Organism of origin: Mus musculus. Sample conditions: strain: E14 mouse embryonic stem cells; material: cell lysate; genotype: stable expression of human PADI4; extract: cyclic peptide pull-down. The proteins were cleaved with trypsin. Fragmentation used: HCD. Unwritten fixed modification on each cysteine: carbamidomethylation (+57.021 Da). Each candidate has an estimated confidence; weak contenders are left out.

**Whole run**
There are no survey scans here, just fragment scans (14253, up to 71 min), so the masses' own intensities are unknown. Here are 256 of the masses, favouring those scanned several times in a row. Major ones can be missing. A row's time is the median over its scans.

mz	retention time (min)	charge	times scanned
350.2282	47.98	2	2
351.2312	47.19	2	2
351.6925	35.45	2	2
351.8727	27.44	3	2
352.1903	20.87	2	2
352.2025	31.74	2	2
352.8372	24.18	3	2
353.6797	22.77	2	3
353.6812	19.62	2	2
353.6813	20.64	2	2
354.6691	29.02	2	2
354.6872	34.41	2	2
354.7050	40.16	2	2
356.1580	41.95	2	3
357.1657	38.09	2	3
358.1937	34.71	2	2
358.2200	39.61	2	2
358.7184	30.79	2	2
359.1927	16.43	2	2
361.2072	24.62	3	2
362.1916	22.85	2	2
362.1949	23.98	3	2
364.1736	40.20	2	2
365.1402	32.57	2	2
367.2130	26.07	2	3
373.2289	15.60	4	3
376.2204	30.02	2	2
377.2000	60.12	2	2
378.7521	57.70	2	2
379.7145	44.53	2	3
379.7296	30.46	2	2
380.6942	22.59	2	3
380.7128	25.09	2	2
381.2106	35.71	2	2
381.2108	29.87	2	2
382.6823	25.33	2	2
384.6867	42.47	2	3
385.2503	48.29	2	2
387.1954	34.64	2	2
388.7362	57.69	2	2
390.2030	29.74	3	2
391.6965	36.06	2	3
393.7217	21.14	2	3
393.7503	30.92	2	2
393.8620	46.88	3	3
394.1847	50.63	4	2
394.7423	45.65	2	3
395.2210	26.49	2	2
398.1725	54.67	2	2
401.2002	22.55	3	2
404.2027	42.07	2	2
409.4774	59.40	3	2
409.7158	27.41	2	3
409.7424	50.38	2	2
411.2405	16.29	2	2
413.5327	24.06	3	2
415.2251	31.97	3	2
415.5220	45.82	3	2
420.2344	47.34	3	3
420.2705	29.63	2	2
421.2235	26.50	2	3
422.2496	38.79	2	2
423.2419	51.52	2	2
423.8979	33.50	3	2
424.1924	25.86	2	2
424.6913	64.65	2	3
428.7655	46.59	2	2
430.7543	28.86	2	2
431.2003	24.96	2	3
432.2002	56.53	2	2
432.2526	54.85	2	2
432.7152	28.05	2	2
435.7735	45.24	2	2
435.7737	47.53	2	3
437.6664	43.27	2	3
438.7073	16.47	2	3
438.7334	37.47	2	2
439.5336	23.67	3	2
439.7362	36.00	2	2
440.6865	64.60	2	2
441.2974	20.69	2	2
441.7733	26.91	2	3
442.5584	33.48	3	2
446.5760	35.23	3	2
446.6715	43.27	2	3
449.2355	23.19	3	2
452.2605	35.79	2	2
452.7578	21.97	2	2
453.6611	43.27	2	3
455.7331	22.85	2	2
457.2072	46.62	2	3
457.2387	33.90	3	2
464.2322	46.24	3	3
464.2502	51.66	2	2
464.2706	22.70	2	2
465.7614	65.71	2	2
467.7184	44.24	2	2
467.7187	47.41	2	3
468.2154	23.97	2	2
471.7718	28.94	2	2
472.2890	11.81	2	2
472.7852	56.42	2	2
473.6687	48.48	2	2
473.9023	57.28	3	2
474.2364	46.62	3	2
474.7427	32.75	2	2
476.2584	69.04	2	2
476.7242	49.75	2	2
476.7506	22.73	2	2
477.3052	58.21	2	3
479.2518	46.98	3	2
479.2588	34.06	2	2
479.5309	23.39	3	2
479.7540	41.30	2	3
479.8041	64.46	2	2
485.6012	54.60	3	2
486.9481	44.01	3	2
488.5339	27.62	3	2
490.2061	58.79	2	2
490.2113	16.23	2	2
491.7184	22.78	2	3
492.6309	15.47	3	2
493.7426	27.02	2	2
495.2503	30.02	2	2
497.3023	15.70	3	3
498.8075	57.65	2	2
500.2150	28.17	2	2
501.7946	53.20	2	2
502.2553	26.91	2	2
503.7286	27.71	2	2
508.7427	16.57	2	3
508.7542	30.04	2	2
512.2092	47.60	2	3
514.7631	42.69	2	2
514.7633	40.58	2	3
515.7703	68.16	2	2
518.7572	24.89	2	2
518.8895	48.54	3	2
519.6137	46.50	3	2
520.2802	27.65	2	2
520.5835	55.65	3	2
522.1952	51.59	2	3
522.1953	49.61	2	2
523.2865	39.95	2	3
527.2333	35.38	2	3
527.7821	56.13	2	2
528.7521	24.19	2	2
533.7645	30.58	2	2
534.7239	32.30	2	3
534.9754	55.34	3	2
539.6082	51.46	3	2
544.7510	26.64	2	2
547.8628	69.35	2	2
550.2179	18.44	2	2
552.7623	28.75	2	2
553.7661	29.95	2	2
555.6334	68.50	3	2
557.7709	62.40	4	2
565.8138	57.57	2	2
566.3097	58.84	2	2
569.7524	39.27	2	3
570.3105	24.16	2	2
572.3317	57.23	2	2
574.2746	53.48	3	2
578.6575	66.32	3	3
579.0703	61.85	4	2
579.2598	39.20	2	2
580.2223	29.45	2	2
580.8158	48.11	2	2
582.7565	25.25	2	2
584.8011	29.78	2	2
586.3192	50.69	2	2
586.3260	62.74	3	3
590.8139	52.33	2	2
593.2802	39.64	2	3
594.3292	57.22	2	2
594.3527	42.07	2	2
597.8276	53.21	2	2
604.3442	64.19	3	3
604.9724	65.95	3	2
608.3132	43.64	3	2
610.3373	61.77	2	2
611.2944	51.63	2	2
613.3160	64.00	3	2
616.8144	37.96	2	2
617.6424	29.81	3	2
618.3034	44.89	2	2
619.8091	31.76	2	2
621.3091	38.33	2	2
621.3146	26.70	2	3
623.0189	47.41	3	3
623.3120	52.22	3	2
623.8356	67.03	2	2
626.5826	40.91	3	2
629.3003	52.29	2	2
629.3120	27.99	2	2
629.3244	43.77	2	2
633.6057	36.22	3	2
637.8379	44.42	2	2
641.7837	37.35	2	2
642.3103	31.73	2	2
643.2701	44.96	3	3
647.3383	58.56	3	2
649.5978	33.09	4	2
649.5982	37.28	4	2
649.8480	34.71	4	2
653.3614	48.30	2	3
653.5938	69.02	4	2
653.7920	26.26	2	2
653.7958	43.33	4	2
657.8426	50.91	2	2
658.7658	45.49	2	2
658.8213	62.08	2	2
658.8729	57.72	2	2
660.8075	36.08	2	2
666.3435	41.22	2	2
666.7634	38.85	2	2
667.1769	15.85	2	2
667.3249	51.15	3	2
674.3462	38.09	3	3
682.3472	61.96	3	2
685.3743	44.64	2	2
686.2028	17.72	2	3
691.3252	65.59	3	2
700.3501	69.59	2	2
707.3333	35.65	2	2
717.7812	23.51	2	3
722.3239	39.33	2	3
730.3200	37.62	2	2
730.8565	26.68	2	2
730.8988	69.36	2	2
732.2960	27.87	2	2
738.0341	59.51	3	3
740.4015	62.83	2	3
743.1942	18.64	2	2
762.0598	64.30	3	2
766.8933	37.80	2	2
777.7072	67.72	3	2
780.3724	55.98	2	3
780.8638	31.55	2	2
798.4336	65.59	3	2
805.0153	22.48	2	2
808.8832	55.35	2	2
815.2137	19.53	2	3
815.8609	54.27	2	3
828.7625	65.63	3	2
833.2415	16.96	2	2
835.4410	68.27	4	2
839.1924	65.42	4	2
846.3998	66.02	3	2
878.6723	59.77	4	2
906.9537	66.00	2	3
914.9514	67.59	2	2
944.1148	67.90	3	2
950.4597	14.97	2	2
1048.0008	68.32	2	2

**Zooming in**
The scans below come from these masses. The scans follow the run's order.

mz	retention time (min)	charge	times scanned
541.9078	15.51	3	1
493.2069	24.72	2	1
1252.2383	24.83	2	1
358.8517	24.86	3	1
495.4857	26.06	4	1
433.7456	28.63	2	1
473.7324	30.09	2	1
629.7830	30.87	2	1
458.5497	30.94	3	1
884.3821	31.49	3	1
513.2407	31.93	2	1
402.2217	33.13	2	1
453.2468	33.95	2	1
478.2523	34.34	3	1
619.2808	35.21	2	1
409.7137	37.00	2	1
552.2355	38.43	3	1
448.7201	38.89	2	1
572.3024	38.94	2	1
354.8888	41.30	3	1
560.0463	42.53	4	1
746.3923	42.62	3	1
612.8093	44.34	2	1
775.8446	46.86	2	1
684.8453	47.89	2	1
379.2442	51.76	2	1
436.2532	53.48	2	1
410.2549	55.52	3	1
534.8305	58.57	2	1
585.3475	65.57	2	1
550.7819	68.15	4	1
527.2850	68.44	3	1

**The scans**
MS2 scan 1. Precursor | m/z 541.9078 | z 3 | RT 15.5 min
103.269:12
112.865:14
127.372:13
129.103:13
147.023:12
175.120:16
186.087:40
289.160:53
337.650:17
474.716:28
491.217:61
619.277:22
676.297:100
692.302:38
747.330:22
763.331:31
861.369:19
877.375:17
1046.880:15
Best hit: M(ox)RAESTANAGQSDNR - secure
Fragment matches: y6 at 676.297, y4 at 491.217, y2 at 289.160, internal-AN at 186.087, b6 at 692.302, b7 at 763.331, b9 2+ at 474.716, y5 at 619.277, y7 at 747.330, y8 at 861.369, b6-H2O 2+ at 337.650, b8 at 877.375, y1 at 175.120

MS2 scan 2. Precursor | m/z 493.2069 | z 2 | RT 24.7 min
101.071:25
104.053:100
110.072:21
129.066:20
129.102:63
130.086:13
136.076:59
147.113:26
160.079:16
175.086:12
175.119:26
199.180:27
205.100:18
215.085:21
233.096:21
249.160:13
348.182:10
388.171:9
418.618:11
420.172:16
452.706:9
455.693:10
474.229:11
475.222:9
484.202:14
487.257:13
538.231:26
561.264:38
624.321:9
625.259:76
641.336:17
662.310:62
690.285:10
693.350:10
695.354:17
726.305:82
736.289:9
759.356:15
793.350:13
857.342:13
Best hit: GAMTSSM(ox)ER - secure
Fragment matches: immonium M at 104.053, y6 at 726.305, y5 at 625.259, y6-CH4SO at 662.310, y5-CH4SO at 561.264, y1 at 175.119, y4 at 538.231, a2 at 101.071, internal-MT-H2O at 215.085, internal-MT at 233.096, b2 at 129.066, internal-MT-CO at 205.100, y7-H2O 2+ at 420.172, precursor-H2O 2+ at 484.202, y7-CH4SO at 793.350, y7 at 857.342, y4-CH4SO at 474.229, y8-H2O 2+ at 455.693

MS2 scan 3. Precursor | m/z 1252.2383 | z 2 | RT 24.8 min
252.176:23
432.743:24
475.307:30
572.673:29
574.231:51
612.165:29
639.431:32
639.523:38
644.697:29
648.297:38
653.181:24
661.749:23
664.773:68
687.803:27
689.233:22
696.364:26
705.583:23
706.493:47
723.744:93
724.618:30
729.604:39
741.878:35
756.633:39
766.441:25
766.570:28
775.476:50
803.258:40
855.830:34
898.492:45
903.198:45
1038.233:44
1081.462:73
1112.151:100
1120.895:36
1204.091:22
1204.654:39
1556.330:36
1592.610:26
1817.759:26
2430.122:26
Best hit: no reliable match

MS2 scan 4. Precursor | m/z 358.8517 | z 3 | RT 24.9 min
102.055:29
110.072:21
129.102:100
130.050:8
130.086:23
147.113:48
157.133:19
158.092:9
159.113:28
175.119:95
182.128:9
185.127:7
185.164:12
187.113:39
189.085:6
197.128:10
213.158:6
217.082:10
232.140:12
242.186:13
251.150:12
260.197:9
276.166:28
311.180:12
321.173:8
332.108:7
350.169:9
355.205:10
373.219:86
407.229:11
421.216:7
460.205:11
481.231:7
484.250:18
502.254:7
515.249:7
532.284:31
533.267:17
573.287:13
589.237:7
Best hit: LKSEDEPTR - secure
Fragment matches: y1 at 175.119, y3 at 373.219, y3 2+ at 187.113, immonium E at 102.055, y2 at 276.166, y4-H2O at 484.250, b2 at 242.186, b5 at 573.287, internal-KSED at 460.205, y3-H2O at 355.205, y1-NH3 at 158.092, y8 2+ at 481.231, internal-SED at 332.108

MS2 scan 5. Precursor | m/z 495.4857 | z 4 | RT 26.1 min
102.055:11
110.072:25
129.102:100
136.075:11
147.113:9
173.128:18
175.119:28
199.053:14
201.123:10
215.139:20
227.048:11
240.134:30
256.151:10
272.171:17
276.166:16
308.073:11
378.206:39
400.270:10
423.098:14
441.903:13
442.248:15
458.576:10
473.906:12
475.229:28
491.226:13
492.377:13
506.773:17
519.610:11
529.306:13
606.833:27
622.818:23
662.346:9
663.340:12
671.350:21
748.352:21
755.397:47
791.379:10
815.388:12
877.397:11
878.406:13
Best hit: CM(ox)DSKETVEKPEEKPR - secure
Fragment matches: y6 at 755.397, y6 2+ at 378.206, y1 at 175.119, y10 2+ at 606.833, y11 2+ at 671.350, y8 2+ at 506.773, y2 at 272.171, y7 2+ at 442.248, b3 at 423.098, precursor-NH3 4+ at 491.226, y4 at 529.306, y13 3+ at 519.610, b2 at 308.073, immonium E at 102.055, y4-H2O 2+ at 256.151, y3 at 400.270, y11-H2O 2+ at 662.346

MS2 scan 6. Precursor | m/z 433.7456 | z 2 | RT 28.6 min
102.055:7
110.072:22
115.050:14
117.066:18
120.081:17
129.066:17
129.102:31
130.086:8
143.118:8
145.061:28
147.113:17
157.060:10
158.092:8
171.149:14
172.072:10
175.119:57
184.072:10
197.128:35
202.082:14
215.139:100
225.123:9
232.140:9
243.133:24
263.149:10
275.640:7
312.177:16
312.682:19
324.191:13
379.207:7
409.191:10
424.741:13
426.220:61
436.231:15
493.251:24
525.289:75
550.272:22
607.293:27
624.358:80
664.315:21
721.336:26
Best hit: EIVVNHR - secure
Fragment matches: a2 at 215.139, y5 at 624.358, y4 at 525.289, y3 at 426.220, y1 at 175.119, b2 at 243.133, immonium H at 110.072, y5 2+ at 312.682, y2 at 312.177, b3-H2O at 324.191, precursor-H2O 2+ at 424.741, y3-NH3 at 409.191, y4 2+ at 263.149, b2-H2O at 225.123, y1-NH3 at 158.092, a1 at 102.055

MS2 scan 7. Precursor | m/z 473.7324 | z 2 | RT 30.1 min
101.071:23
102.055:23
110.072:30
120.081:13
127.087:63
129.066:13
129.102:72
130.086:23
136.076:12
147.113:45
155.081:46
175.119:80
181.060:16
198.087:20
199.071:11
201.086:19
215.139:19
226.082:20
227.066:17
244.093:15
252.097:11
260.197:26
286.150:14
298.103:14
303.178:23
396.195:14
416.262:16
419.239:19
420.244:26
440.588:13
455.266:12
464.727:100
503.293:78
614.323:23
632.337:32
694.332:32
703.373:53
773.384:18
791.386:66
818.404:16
Best hit: QDAESLQR - secure
Fragment matches: precursor-H2O 2+ at 464.727, y1 at 175.119, y4 at 503.293, y6 at 703.373, y5 at 632.337, y2 at 303.178, y5-H2O at 614.323, immonium E at 102.055, a1 at 101.071, b2-H2O at 226.082, internal-AE at 201.086, b2-NH3 at 227.066, y7 at 818.404, y3 at 416.262, b2 at 244.093, y2-NH3 at 286.150, b3-NH3 at 298.103

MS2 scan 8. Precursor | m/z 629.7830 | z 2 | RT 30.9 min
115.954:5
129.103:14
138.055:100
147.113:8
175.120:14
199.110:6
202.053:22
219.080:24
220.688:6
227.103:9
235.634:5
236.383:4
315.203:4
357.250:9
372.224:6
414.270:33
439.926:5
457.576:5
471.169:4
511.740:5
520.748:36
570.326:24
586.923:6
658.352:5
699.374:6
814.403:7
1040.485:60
Best hit: AM(ox)PEDEPTGPAK - secure
Fragment matches: y10 at 1040.485, y10 2+ at 520.748, y6 at 570.326, b2 at 219.080, y1-H2O at 129.103, internal-PE at 227.103, y1 at 147.113, y8 at 814.403, y4 at 372.224, internal-PT at 199.110, y7 at 699.374, y10-H2O 2+ at 511.740, y3 at 315.203

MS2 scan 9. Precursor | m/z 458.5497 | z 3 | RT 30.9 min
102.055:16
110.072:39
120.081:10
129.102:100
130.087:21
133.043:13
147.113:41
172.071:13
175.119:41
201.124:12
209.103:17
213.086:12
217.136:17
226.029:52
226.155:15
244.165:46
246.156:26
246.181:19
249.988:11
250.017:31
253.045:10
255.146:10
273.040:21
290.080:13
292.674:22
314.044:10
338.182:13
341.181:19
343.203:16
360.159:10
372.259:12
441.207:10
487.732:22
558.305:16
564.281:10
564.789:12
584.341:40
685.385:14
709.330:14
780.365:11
Best hit: NGDICETPDKPK - secure
Fragment matches: y1-H2O at 129.102, y2 at 244.165, y1 at 147.113, y5 at 584.341, y8 2+ at 487.732, y5 2+ at 292.674, y1-NH3 at 130.087, internal-PDK at 341.181, immonium E at 102.055, y2-H2O at 226.155, y6 at 685.385, b2 at 172.071, immonium C(cam) at 133.043, y3 at 372.259

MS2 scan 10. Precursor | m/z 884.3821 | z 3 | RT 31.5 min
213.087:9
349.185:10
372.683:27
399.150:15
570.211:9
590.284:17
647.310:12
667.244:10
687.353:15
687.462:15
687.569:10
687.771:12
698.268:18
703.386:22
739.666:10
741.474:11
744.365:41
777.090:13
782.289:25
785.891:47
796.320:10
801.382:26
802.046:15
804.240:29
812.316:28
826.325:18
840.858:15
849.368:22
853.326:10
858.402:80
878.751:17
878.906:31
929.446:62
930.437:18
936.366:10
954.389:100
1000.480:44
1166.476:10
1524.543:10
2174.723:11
Best hit: ASHGEGSGEAAPDGEGNQAAGGPGPGSSSR - probable
Fragment matches: b11 at 954.389, y10 at 858.402, y11 at 929.446, y12 at 1000.480, y8 at 744.365, b9 at 812.316, y8 2+ at 372.683, y9 at 801.382, y19 2+ at 849.368, b18 2+ at 826.325, y6 at 590.284, y19-NH3 2+ at 840.858, internal-PDGE at 399.150, y7 at 647.310, b11-H2O at 936.366, b19-NH3 2+ at 853.326, b13 at 1166.476, y3 at 349.185, internal-PDGEGN at 570.211, internal-PD at 213.087

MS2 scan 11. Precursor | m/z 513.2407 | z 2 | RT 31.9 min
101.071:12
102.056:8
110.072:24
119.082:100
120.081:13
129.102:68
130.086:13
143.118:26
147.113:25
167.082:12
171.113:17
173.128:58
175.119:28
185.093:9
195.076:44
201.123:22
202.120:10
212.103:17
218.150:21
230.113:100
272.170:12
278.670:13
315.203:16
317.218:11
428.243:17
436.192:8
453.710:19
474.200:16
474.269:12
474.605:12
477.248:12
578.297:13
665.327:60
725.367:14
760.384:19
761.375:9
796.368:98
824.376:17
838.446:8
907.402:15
Best hit: TQMSTCVAK - secure
Fragment matches: b2 at 230.113, y7 at 796.368, y1-H2O at 129.102, y6 at 665.327, internal-VA-CO at 143.118, y1 at 147.113, y2-NH3 at 201.123, y2 at 218.150, y8-H2O 2+ at 453.710, internal-VA at 171.113, b2-H2O at 212.103, y8-NH3 at 907.402, y1-NH3 at 130.086, y5 at 578.297, y4 at 477.248, immonium Q at 101.071, y3 at 317.218, a2 at 202.120

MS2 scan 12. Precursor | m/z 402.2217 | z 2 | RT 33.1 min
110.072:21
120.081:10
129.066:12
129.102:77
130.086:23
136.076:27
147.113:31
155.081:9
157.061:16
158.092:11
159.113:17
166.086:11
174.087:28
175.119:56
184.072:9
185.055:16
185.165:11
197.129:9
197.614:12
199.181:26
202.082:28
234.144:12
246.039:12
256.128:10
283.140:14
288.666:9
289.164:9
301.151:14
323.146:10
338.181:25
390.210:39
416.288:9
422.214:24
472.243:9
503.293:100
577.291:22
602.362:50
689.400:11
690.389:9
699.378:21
Best hit: NSVLTNR - secure
Fragment matches: y4 at 503.293, y1 at 175.119, y5 at 602.362, y3 at 390.210, a2 at 174.087, b2 at 202.082, b2-NH3 at 185.055, b3 at 301.151, b3-H2O at 283.140, y1-NH3 at 158.092, y6 at 689.400, y2 at 289.164, b2-H2O at 184.072

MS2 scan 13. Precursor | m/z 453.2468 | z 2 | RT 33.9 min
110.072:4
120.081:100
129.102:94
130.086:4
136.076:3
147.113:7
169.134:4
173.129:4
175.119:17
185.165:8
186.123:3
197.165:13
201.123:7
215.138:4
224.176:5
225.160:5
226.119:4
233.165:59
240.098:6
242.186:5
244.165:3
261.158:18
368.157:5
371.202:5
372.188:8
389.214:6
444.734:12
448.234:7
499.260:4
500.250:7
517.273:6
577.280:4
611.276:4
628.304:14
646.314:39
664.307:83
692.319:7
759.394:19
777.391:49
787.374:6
Best hit: KLSECLR - secure
Fragment matches: y5 at 664.307, y6 at 777.391, y1 at 175.119, precursor-NH3 2+ at 444.734, y3 at 448.234, b2 at 242.186, b2-NH3 at 225.160, b2-H2O at 224.176, y4 at 577.280
Likely also present: FLEQQNK [z=2] - y1 at 147.113, b2 at 261.158, y3 at 389.214, y4 at 517.273, y5 at 646.314, y6 at 759.394

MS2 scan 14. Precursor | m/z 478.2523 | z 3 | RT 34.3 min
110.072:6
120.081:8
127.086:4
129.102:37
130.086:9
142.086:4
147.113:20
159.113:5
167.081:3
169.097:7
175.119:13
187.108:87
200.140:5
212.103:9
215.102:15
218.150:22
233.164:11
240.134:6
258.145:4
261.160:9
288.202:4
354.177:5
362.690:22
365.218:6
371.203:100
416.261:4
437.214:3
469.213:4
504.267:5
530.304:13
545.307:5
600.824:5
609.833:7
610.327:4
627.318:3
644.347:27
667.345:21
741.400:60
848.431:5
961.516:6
Best hit: VDEKLESKDIEK - probable
Fragment matches: a2 at 187.108, y1-H2O at 129.102, y11 2+ at 667.345, y1 at 147.113, b2 at 215.102, y1-NH3 at 130.086, y10 2+ at 609.833, y8 at 961.516, y9 2+ at 545.307, y7 at 848.431, y10-H2O 2+ at 600.824, y4 at 504.267, y2-H2O at 258.145

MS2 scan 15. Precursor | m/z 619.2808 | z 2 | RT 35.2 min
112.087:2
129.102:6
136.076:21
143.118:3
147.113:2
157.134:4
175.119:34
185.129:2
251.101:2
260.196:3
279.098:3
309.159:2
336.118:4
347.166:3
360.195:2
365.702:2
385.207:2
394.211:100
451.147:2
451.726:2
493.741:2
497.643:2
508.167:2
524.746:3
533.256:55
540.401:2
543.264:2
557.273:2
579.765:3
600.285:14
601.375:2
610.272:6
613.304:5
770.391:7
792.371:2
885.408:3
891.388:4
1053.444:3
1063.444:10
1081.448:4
Best hit: GDYDGIGGRGDR - secure
Fragment matches: y8 2+ at 394.211, y10 2+ at 533.256, y1 at 175.119, immonium Y at 136.076, y6-NH3 at 600.285, b11 at 1063.444, y8-NH3 at 770.391, precursor-H2O 2+ at 610.272, b3 at 336.118, b9 at 891.388, internal-DY at 279.098, y9-NH3 at 885.408, y3 at 347.166, y10-NH3 2+ at 524.746, immonium R-NH3 at 112.087, y9 2+ at 451.726, y5-NH3 at 543.264, internal-DY-CO at 251.101, b5 at 508.167, y8-H2O 2+ at 385.207, b4 at 451.147, y6 2+ at 309.159, y7 2+ at 365.702

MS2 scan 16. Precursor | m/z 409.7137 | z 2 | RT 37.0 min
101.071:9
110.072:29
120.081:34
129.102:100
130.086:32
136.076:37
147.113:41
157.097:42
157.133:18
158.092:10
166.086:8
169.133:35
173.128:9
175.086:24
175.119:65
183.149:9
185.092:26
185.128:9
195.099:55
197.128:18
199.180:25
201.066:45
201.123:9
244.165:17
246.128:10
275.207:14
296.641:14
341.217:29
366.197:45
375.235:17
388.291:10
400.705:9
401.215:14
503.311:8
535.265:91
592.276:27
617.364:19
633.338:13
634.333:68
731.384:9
Best hit: SPVCSLR - secure
Fragment matches: y4 at 535.265, y5 at 634.333, y1 at 175.119, y6 2+ at 366.197, a2 at 157.097, b2 at 185.092, y3 at 375.235, y1-NH3 at 158.092, precursor-H2O 2+ at 400.705, y6 at 731.384

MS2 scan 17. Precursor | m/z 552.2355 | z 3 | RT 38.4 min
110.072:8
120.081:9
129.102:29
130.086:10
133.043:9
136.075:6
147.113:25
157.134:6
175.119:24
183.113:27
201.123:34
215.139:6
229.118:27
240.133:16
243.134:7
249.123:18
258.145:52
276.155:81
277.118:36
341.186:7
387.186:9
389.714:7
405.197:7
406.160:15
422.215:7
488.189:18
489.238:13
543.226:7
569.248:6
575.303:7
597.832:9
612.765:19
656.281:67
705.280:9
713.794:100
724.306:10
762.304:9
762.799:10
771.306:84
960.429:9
Best hit: LDDSSCPRPECYR - secure
Fragment matches: y11 2+ at 713.794, y12 2+ at 771.306, y10 2+ at 656.281, a2 at 201.123, b2 at 229.118, y1 at 175.119, y9 2+ at 612.765, y7 2+ at 489.238, y12-NH3 2+ at 762.799, y5 at 724.306, y7-NH3 at 960.429, y11-NH3 2+ at 705.280, immonium C(cam) at 133.043, y12-H2O 2+ at 762.304, immonium Y at 136.075, y8 2+ at 569.248

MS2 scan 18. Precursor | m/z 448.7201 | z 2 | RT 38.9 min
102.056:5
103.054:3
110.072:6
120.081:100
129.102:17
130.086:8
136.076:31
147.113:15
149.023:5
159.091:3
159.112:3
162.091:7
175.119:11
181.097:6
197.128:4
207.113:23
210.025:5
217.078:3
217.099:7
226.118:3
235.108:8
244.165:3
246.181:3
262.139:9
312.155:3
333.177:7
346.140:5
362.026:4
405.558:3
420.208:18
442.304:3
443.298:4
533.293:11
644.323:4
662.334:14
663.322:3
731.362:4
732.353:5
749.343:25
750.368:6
Best hit: FSEISADK - secure
Fragment matches: immonium F at 120.081, a2 at 207.113, y4 at 420.208, y1-H2O at 129.102, y1 at 147.113, y6 at 662.334, y5 at 533.293, y2 at 262.139, y1-NH3 at 130.086, b2 at 235.108, b2-H2O at 217.099, y3 at 333.177, immonium E at 102.056, b3-H2O at 346.140, y6-H2O at 644.323, y7-H2O at 731.362

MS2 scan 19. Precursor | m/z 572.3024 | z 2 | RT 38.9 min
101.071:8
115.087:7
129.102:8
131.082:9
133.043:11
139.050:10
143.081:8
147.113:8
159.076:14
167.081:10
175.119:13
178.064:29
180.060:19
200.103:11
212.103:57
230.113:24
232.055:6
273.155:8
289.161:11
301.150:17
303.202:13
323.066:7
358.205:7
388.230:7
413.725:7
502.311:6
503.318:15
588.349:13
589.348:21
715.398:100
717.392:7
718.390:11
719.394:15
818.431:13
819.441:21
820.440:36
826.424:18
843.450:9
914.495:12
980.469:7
Best hit: ASAAQPDSIGVK - secure
Fragment matches: y7 at 715.398, b3-H2O at 212.103, b3 at 230.113, y8-NH3 at 826.424, b4 at 301.150, y5 at 503.318, b2 at 159.076, y3 at 303.202, y9 at 914.495, internal-AQ at 200.103, a2 at 131.082, y8 at 843.450, y1 at 147.113, immonium Q at 101.071, y1-H2O at 129.102, a4 at 273.155, internal-AA at 143.081, internal-AA-CO at 115.087, y7 2+ at 358.205, b11-NH3 at 980.469

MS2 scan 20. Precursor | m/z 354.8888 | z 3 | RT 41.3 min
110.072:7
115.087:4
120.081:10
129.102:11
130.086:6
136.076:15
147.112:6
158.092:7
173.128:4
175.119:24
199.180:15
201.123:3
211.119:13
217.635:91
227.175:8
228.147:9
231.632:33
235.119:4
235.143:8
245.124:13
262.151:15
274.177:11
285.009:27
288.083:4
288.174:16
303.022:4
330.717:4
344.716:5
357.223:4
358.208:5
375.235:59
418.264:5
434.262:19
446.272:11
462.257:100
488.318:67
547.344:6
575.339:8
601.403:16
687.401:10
Best hit: ARPHLLLSR - secure
Fragment matches: b4 at 462.257, y4 at 488.318, y3 at 375.235, b4 2+ at 231.632, y1 at 175.119, a4 at 434.262, b5 2+ at 288.174, y5 at 601.403, y2 at 262.151, internal-LL-CO at 199.180, y2-NH3 at 245.124, b2-NH3 at 211.119, b2 at 228.147, b5 at 575.339, internal-LL at 227.175, immonium H at 110.072, y1-NH3 at 158.092, a5 at 547.344, y3-NH3 at 358.208, b6 2+ at 344.716, y7 2+ at 418.264, internal-PH at 235.119, y3-H2O at 357.223, internal-LS-CO at 173.128, internal-LS at 201.123

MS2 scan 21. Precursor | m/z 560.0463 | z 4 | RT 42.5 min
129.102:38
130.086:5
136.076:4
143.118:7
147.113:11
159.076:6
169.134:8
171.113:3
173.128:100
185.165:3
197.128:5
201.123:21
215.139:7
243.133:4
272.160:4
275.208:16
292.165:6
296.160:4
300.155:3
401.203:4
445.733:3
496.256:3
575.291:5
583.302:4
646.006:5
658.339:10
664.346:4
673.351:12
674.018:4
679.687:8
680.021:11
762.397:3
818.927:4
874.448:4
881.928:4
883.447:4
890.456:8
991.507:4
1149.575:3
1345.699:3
Best hit: SLTGIEYKPVSATGAEDKDKK - secure
Fragment matches: a2 at 173.128, y1-H2O at 129.102, b2 at 201.123, y2 at 275.208, y13 2+ at 673.351, y1 at 147.113, y19 3+ 13C at 680.021, y19 3+ at 679.687, internal-PV-CO at 169.134, y8 at 890.456, internal-GI-CO at 143.118, internal-LT at 215.139, internal-YK at 292.165, internal-TG at 159.076, y1-NH3 at 130.086, internal-PV at 197.128, y11 2+ at 575.291, y18 3+ at 646.006, internal-LTG at 272.160, y16 2+ at 883.447, immonium Y at 136.076, y9 at 991.507, internal-IE at 243.133, y13-H2O 2+ at 664.346, y15 2+ at 818.927, internal-TGIE at 401.203, b6-H2O at 583.302, y16-H2O 2+ at 874.448, y13 at 1345.699, y9 2+ at 496.256, internal-GI at 171.113, y6 at 762.397, y8 2+ at 445.733, y11 at 1149.575, internal-GIE at 300.155

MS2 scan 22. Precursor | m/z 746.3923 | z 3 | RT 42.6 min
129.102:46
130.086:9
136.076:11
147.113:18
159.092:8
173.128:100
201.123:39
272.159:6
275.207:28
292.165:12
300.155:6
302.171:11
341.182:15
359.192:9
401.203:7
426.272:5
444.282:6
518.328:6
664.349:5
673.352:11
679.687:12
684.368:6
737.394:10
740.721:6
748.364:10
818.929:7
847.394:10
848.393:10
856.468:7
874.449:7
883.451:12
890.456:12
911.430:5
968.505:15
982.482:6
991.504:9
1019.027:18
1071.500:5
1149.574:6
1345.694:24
Same neutral mass as scan 21, at another charge and at about the same time. The peaks in common include that scan's y8, y9, y11, y13, y13 2+, y15 2+, y16 2+ and y19 3+.
Best hit: SLTGIEYKPVSATGAEDKDKK - secure
Fragment matches: a2 at 173.128, y1-H2O at 129.102, b2 at 201.123, y2 at 275.207, y13 at 1345.694, y1 at 147.113, y19 2+ at 1019.027, y18 2+ at 968.505, b4-H2O at 341.182, internal-YK at 292.165, y16 2+ at 883.451, y19 3+ at 679.687, y8 at 890.456, y13 2+ at 673.352, b3 at 302.171, immonium Y at 136.076, y14 2+ at 737.394, b4 at 359.192, y1-NH3 at 130.086, y9 at 991.504, y16-H2O 2+ at 874.449, y15 2+ at 818.929, internal-TGIE at 401.203, internal-GIE at 300.155, internal-LTG at 272.159, y4 at 518.328, y11 at 1149.574, precursor-NH3 3+ at 740.721, y13-H2O 2+ at 664.349

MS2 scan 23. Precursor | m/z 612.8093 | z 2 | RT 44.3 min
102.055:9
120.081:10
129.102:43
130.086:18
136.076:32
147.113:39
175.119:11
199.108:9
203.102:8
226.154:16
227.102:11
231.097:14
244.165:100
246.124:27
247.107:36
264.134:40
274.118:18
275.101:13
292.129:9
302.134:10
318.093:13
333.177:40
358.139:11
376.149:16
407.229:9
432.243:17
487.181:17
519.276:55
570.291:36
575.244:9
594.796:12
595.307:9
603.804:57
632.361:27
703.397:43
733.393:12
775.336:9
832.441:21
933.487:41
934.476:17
Best hit: QYTEAISVGEK - secure
Fragment matches: precursor-H2O 2+ at 603.804, y5 at 519.276, y1-H2O at 129.102, y7 at 703.397, y9 at 933.487, a2 at 264.134, y3 at 333.177, y1 at 147.113, immonium Y at 136.076, y6 at 632.361, y8 at 832.441, b2-H2O at 274.118, y1-NH3 at 130.086, y4 at 432.243, b3-NH3 at 376.149, internal-TE at 231.097, b2-NH3 at 275.101, internal-TEA at 302.134, b5-H2O at 575.244, b2 at 292.129, immonium E at 102.055, internal-TE-CO at 203.102

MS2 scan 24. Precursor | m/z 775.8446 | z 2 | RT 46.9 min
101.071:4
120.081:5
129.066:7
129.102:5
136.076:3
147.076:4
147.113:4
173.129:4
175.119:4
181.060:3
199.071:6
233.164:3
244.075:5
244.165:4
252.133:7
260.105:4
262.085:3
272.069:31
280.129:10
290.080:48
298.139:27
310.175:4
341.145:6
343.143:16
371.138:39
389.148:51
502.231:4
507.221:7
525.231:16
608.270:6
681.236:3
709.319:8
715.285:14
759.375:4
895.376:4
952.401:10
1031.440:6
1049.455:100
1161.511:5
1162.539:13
Best hit: ECVLPGGETTGDMGK - secure
Fragment matches: y11 at 1049.455, b3 at 389.148, b2 at 290.080, b3-H2O at 371.138, b2-H2O at 272.069, y11 2+ at 525.231, y12 at 1162.539, y10 at 952.401, y7 at 709.319, y5 at 507.221, y6 at 608.270, y11-H2O at 1031.440, internal-PGGE at 341.145, y1-H2O at 129.102, b4 at 502.231, y9 at 895.376, internal-CV at 260.105, y1 at 147.113, a2 at 262.085

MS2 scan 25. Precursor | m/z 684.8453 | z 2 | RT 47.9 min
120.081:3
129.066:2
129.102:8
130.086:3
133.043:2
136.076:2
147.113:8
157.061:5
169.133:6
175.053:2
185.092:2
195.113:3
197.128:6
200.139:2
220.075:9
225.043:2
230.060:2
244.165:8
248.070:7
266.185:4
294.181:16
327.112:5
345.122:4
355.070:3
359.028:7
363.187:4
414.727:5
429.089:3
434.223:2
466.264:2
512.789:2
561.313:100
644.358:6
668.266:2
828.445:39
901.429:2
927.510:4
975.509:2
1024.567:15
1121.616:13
Best hit: CSPPVPSPLASEK - secure
Fragment matches: y11 2+ at 561.313, y8 at 828.445, internal-PPV at 294.181, y10 at 1024.567, y11 at 1121.616, a2 at 220.075, y1 at 147.113, y1-H2O at 129.102, b2 at 248.070, internal-PV at 197.128, y6 at 644.358, internal-PV-CO at 169.133, y8 2+ at 414.727, b3-H2O at 327.112, y9 at 927.510, b3 at 345.122, y3 at 363.187, internal-PP at 195.113, y1-NH3 at 130.086, b2-H2O at 230.060, a1 at 133.043, internal-PSPLA at 466.264, internal-SP at 185.092, y10 2+ at 512.789, y4 at 434.223

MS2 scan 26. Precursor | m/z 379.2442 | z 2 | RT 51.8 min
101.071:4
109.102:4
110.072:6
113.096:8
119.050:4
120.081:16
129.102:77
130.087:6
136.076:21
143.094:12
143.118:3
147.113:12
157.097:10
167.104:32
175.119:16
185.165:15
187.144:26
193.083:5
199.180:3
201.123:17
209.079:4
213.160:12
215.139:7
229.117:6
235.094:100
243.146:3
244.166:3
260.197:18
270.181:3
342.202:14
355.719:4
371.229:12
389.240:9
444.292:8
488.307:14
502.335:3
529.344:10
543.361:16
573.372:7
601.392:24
Best hit: GVLVELK - secure
Fragment matches: a2 at 129.102, y5 at 601.392, y2 at 260.197, internal-LVE at 342.202, y4 at 488.307, y1 at 147.113, y3-H2O at 371.229, b2 at 157.097, y3 at 389.240, y1-NH3 at 130.087, b3 at 270.181

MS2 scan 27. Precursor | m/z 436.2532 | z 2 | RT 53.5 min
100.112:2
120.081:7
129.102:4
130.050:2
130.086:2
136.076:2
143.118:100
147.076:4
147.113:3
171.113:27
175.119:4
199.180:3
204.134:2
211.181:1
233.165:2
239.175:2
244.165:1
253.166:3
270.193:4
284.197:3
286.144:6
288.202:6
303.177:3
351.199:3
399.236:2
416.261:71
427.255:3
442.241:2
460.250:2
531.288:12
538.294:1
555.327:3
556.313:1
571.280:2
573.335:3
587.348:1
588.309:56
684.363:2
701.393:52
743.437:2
Best hit: GILGDLRQ - secure
Fragment matches: a2 at 143.118, y3 at 416.261, y5 at 588.309, y6 at 701.393, b2 at 171.113, y4 at 531.288, y5-NH3 2+ at 286.144, y1 at 147.076, internal-LR at 270.193, y2 at 303.177, b3 at 284.197, y6 2+ at 351.199, y6-NH3 at 684.363, y3-NH3 at 399.236, internal-GDLR at 442.241, y1-NH3 at 130.050, y5-NH3 at 571.280

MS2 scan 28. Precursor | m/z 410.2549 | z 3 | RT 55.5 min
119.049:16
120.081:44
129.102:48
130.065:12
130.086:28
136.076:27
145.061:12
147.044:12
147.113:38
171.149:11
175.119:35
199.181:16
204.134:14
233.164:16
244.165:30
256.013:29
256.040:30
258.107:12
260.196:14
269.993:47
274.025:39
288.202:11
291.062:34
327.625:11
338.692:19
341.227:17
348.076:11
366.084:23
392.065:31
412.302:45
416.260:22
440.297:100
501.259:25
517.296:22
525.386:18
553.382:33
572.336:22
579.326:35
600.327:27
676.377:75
Best hit: RLAVLPYQLR - secure
Fragment matches: b4 at 440.297, y5 at 676.377, a4 at 412.302, y1 at 175.119, y4 at 579.326, b5 at 553.382, immonium Y at 136.076, y3 at 416.260, y5 2+ at 338.692, a5 at 525.386, b3 at 341.227, y2 at 288.202

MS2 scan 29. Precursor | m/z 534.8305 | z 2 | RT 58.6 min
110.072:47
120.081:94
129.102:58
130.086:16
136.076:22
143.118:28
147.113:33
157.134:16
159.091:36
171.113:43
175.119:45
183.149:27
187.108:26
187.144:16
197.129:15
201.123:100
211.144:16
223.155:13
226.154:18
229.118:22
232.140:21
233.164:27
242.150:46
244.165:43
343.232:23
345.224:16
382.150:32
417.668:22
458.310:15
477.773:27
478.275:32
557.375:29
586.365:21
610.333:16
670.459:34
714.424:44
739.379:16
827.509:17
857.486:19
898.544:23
Best hit: VAAIQQILGR - secure
Fragment matches: b3 at 242.150, y1 at 175.119, y6 at 714.424, b2 at 171.113, a2 at 143.118, y8 at 898.544, y2 at 232.140, y5 at 586.365, y7 at 827.509, y3 at 345.224, y4 at 458.310

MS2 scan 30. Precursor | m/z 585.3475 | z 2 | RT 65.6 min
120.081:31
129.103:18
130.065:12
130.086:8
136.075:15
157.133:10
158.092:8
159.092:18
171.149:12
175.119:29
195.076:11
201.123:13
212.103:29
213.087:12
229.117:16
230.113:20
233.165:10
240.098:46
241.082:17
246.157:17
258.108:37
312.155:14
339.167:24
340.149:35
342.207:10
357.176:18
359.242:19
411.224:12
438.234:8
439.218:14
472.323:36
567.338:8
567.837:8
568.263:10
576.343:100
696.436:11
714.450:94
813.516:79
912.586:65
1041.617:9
Best hit: QEVVELLLAR - secure
Fragment matches: precursor-H2O 2+ at 576.343, y6 at 714.450, y7 at 813.516, y8 at 912.586, b2-H2O at 240.098, b2 at 258.108, y4 at 472.323, b3-NH3 at 340.149, y1 at 175.119, b3-H2O at 339.167, a2 at 230.113, y3 at 359.242, b3 at 357.176, b2-NH3 at 241.082, y2 at 246.157, internal-EV at 229.117, b4-NH3 at 439.218, internal-EV-CO at 201.123, y6-H2O at 696.436, b5-NH3 at 568.263, b4-H2O at 438.234, y1-NH3 at 158.092

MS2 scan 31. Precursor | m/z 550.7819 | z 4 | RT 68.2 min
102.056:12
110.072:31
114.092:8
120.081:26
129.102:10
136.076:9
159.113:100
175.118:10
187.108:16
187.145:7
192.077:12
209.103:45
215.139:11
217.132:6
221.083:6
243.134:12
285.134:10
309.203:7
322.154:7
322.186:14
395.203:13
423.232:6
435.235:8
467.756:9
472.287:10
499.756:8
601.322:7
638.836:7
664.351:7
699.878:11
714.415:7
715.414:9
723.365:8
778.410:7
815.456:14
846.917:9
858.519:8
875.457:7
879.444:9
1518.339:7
Best hit: SVAHITEADLFHTIETLM(ox)R - secure
Fragment matches: a2 at 159.113, internal-AH at 209.103, immonium H at 110.072, immonium F at 120.081, b2 at 187.108, internal-AHI at 322.186, y7-CH4SO at 815.456, b4 at 395.203, immonium E at 102.056, internal-IE at 243.134, internal-IT at 215.139, y1 at 175.118, internal-FH at 285.134, y4-CH4SO at 472.287, y7 at 879.444, y14 2+ at 846.917, y8-H2O 2+ at 499.756, y12-NH3 2+ at 723.365, y3 at 435.235, y6 at 778.410, y6-CH4SO at 714.415, internal-IT-CO at 187.145, y2 at 322.154, y10 2+ at 638.836, internal-AHIT at 423.232

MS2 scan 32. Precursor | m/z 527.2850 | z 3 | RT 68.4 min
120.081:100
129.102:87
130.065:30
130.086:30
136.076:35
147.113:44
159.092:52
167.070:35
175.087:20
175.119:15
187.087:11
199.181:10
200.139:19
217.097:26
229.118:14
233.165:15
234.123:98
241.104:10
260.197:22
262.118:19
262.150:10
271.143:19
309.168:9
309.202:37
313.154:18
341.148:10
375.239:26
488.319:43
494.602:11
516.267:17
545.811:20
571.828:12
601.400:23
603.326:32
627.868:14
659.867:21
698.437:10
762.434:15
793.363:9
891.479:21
Best hit: NFLDAKELM(ox)ELLK - secure
Fragment matches: immonium F at 120.081, a2 at 234.123, y1-H2O at 129.102, y1 at 147.113, y10 2+ at 603.326, y1-NH3 at 130.086, y2 at 260.197, y7 at 891.479, y11 2+ at 659.867, y9 2+ at 545.811, b2 at 262.118, y6 at 762.434, y11-CH4SO 2+ at 627.868

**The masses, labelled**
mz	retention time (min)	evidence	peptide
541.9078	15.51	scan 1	M(ox)RAESTANAGQSDNR
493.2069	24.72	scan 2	GAMTSSM(ox)ER
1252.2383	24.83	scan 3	unlabelled
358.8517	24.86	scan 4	LKSEDEPTR
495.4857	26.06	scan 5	CM(ox)DSKETVEKPEEKPR
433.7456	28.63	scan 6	EIVVNHR
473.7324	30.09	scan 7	QDAESLQR
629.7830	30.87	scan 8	AM(ox)PEDEPTGPAK
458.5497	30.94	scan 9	NGDICETPDKPK
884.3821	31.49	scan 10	ASHGEGSGEAAPDGEGNQAAGGPGPGSSSR
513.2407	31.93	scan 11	TQMSTCVAK
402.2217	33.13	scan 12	NSVLTNR
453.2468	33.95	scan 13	KLSECLR
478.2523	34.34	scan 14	VDEKLESKDIEK
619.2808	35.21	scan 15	GDYDGIGGRGDR
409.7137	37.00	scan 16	SPVCSLR
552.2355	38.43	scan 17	LDDSSCPRPECYR
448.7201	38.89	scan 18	FSEISADK
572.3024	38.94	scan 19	ASAAQPDSIGVK
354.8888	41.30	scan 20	ARPHLLLSR
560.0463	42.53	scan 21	SLTGIEYKPVSATGAEDKDKK
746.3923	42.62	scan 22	SLTGIEYKPVSATGAEDKDKK
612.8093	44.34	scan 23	QYTEAISVGEK
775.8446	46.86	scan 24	ECVLPGGETTGDMGK
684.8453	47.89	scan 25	CSPPVPSPLASEK
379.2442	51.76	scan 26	GVLVELK
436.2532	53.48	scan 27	GILGDLRQ
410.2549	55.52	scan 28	RLAVLPYQLR
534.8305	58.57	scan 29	VAAIQQILGR
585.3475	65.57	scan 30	QEVVELLLAR
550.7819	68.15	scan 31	SVAHITEADLFHTIETLM(ox)R
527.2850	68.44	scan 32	NFLDAKELM(ox)ELLK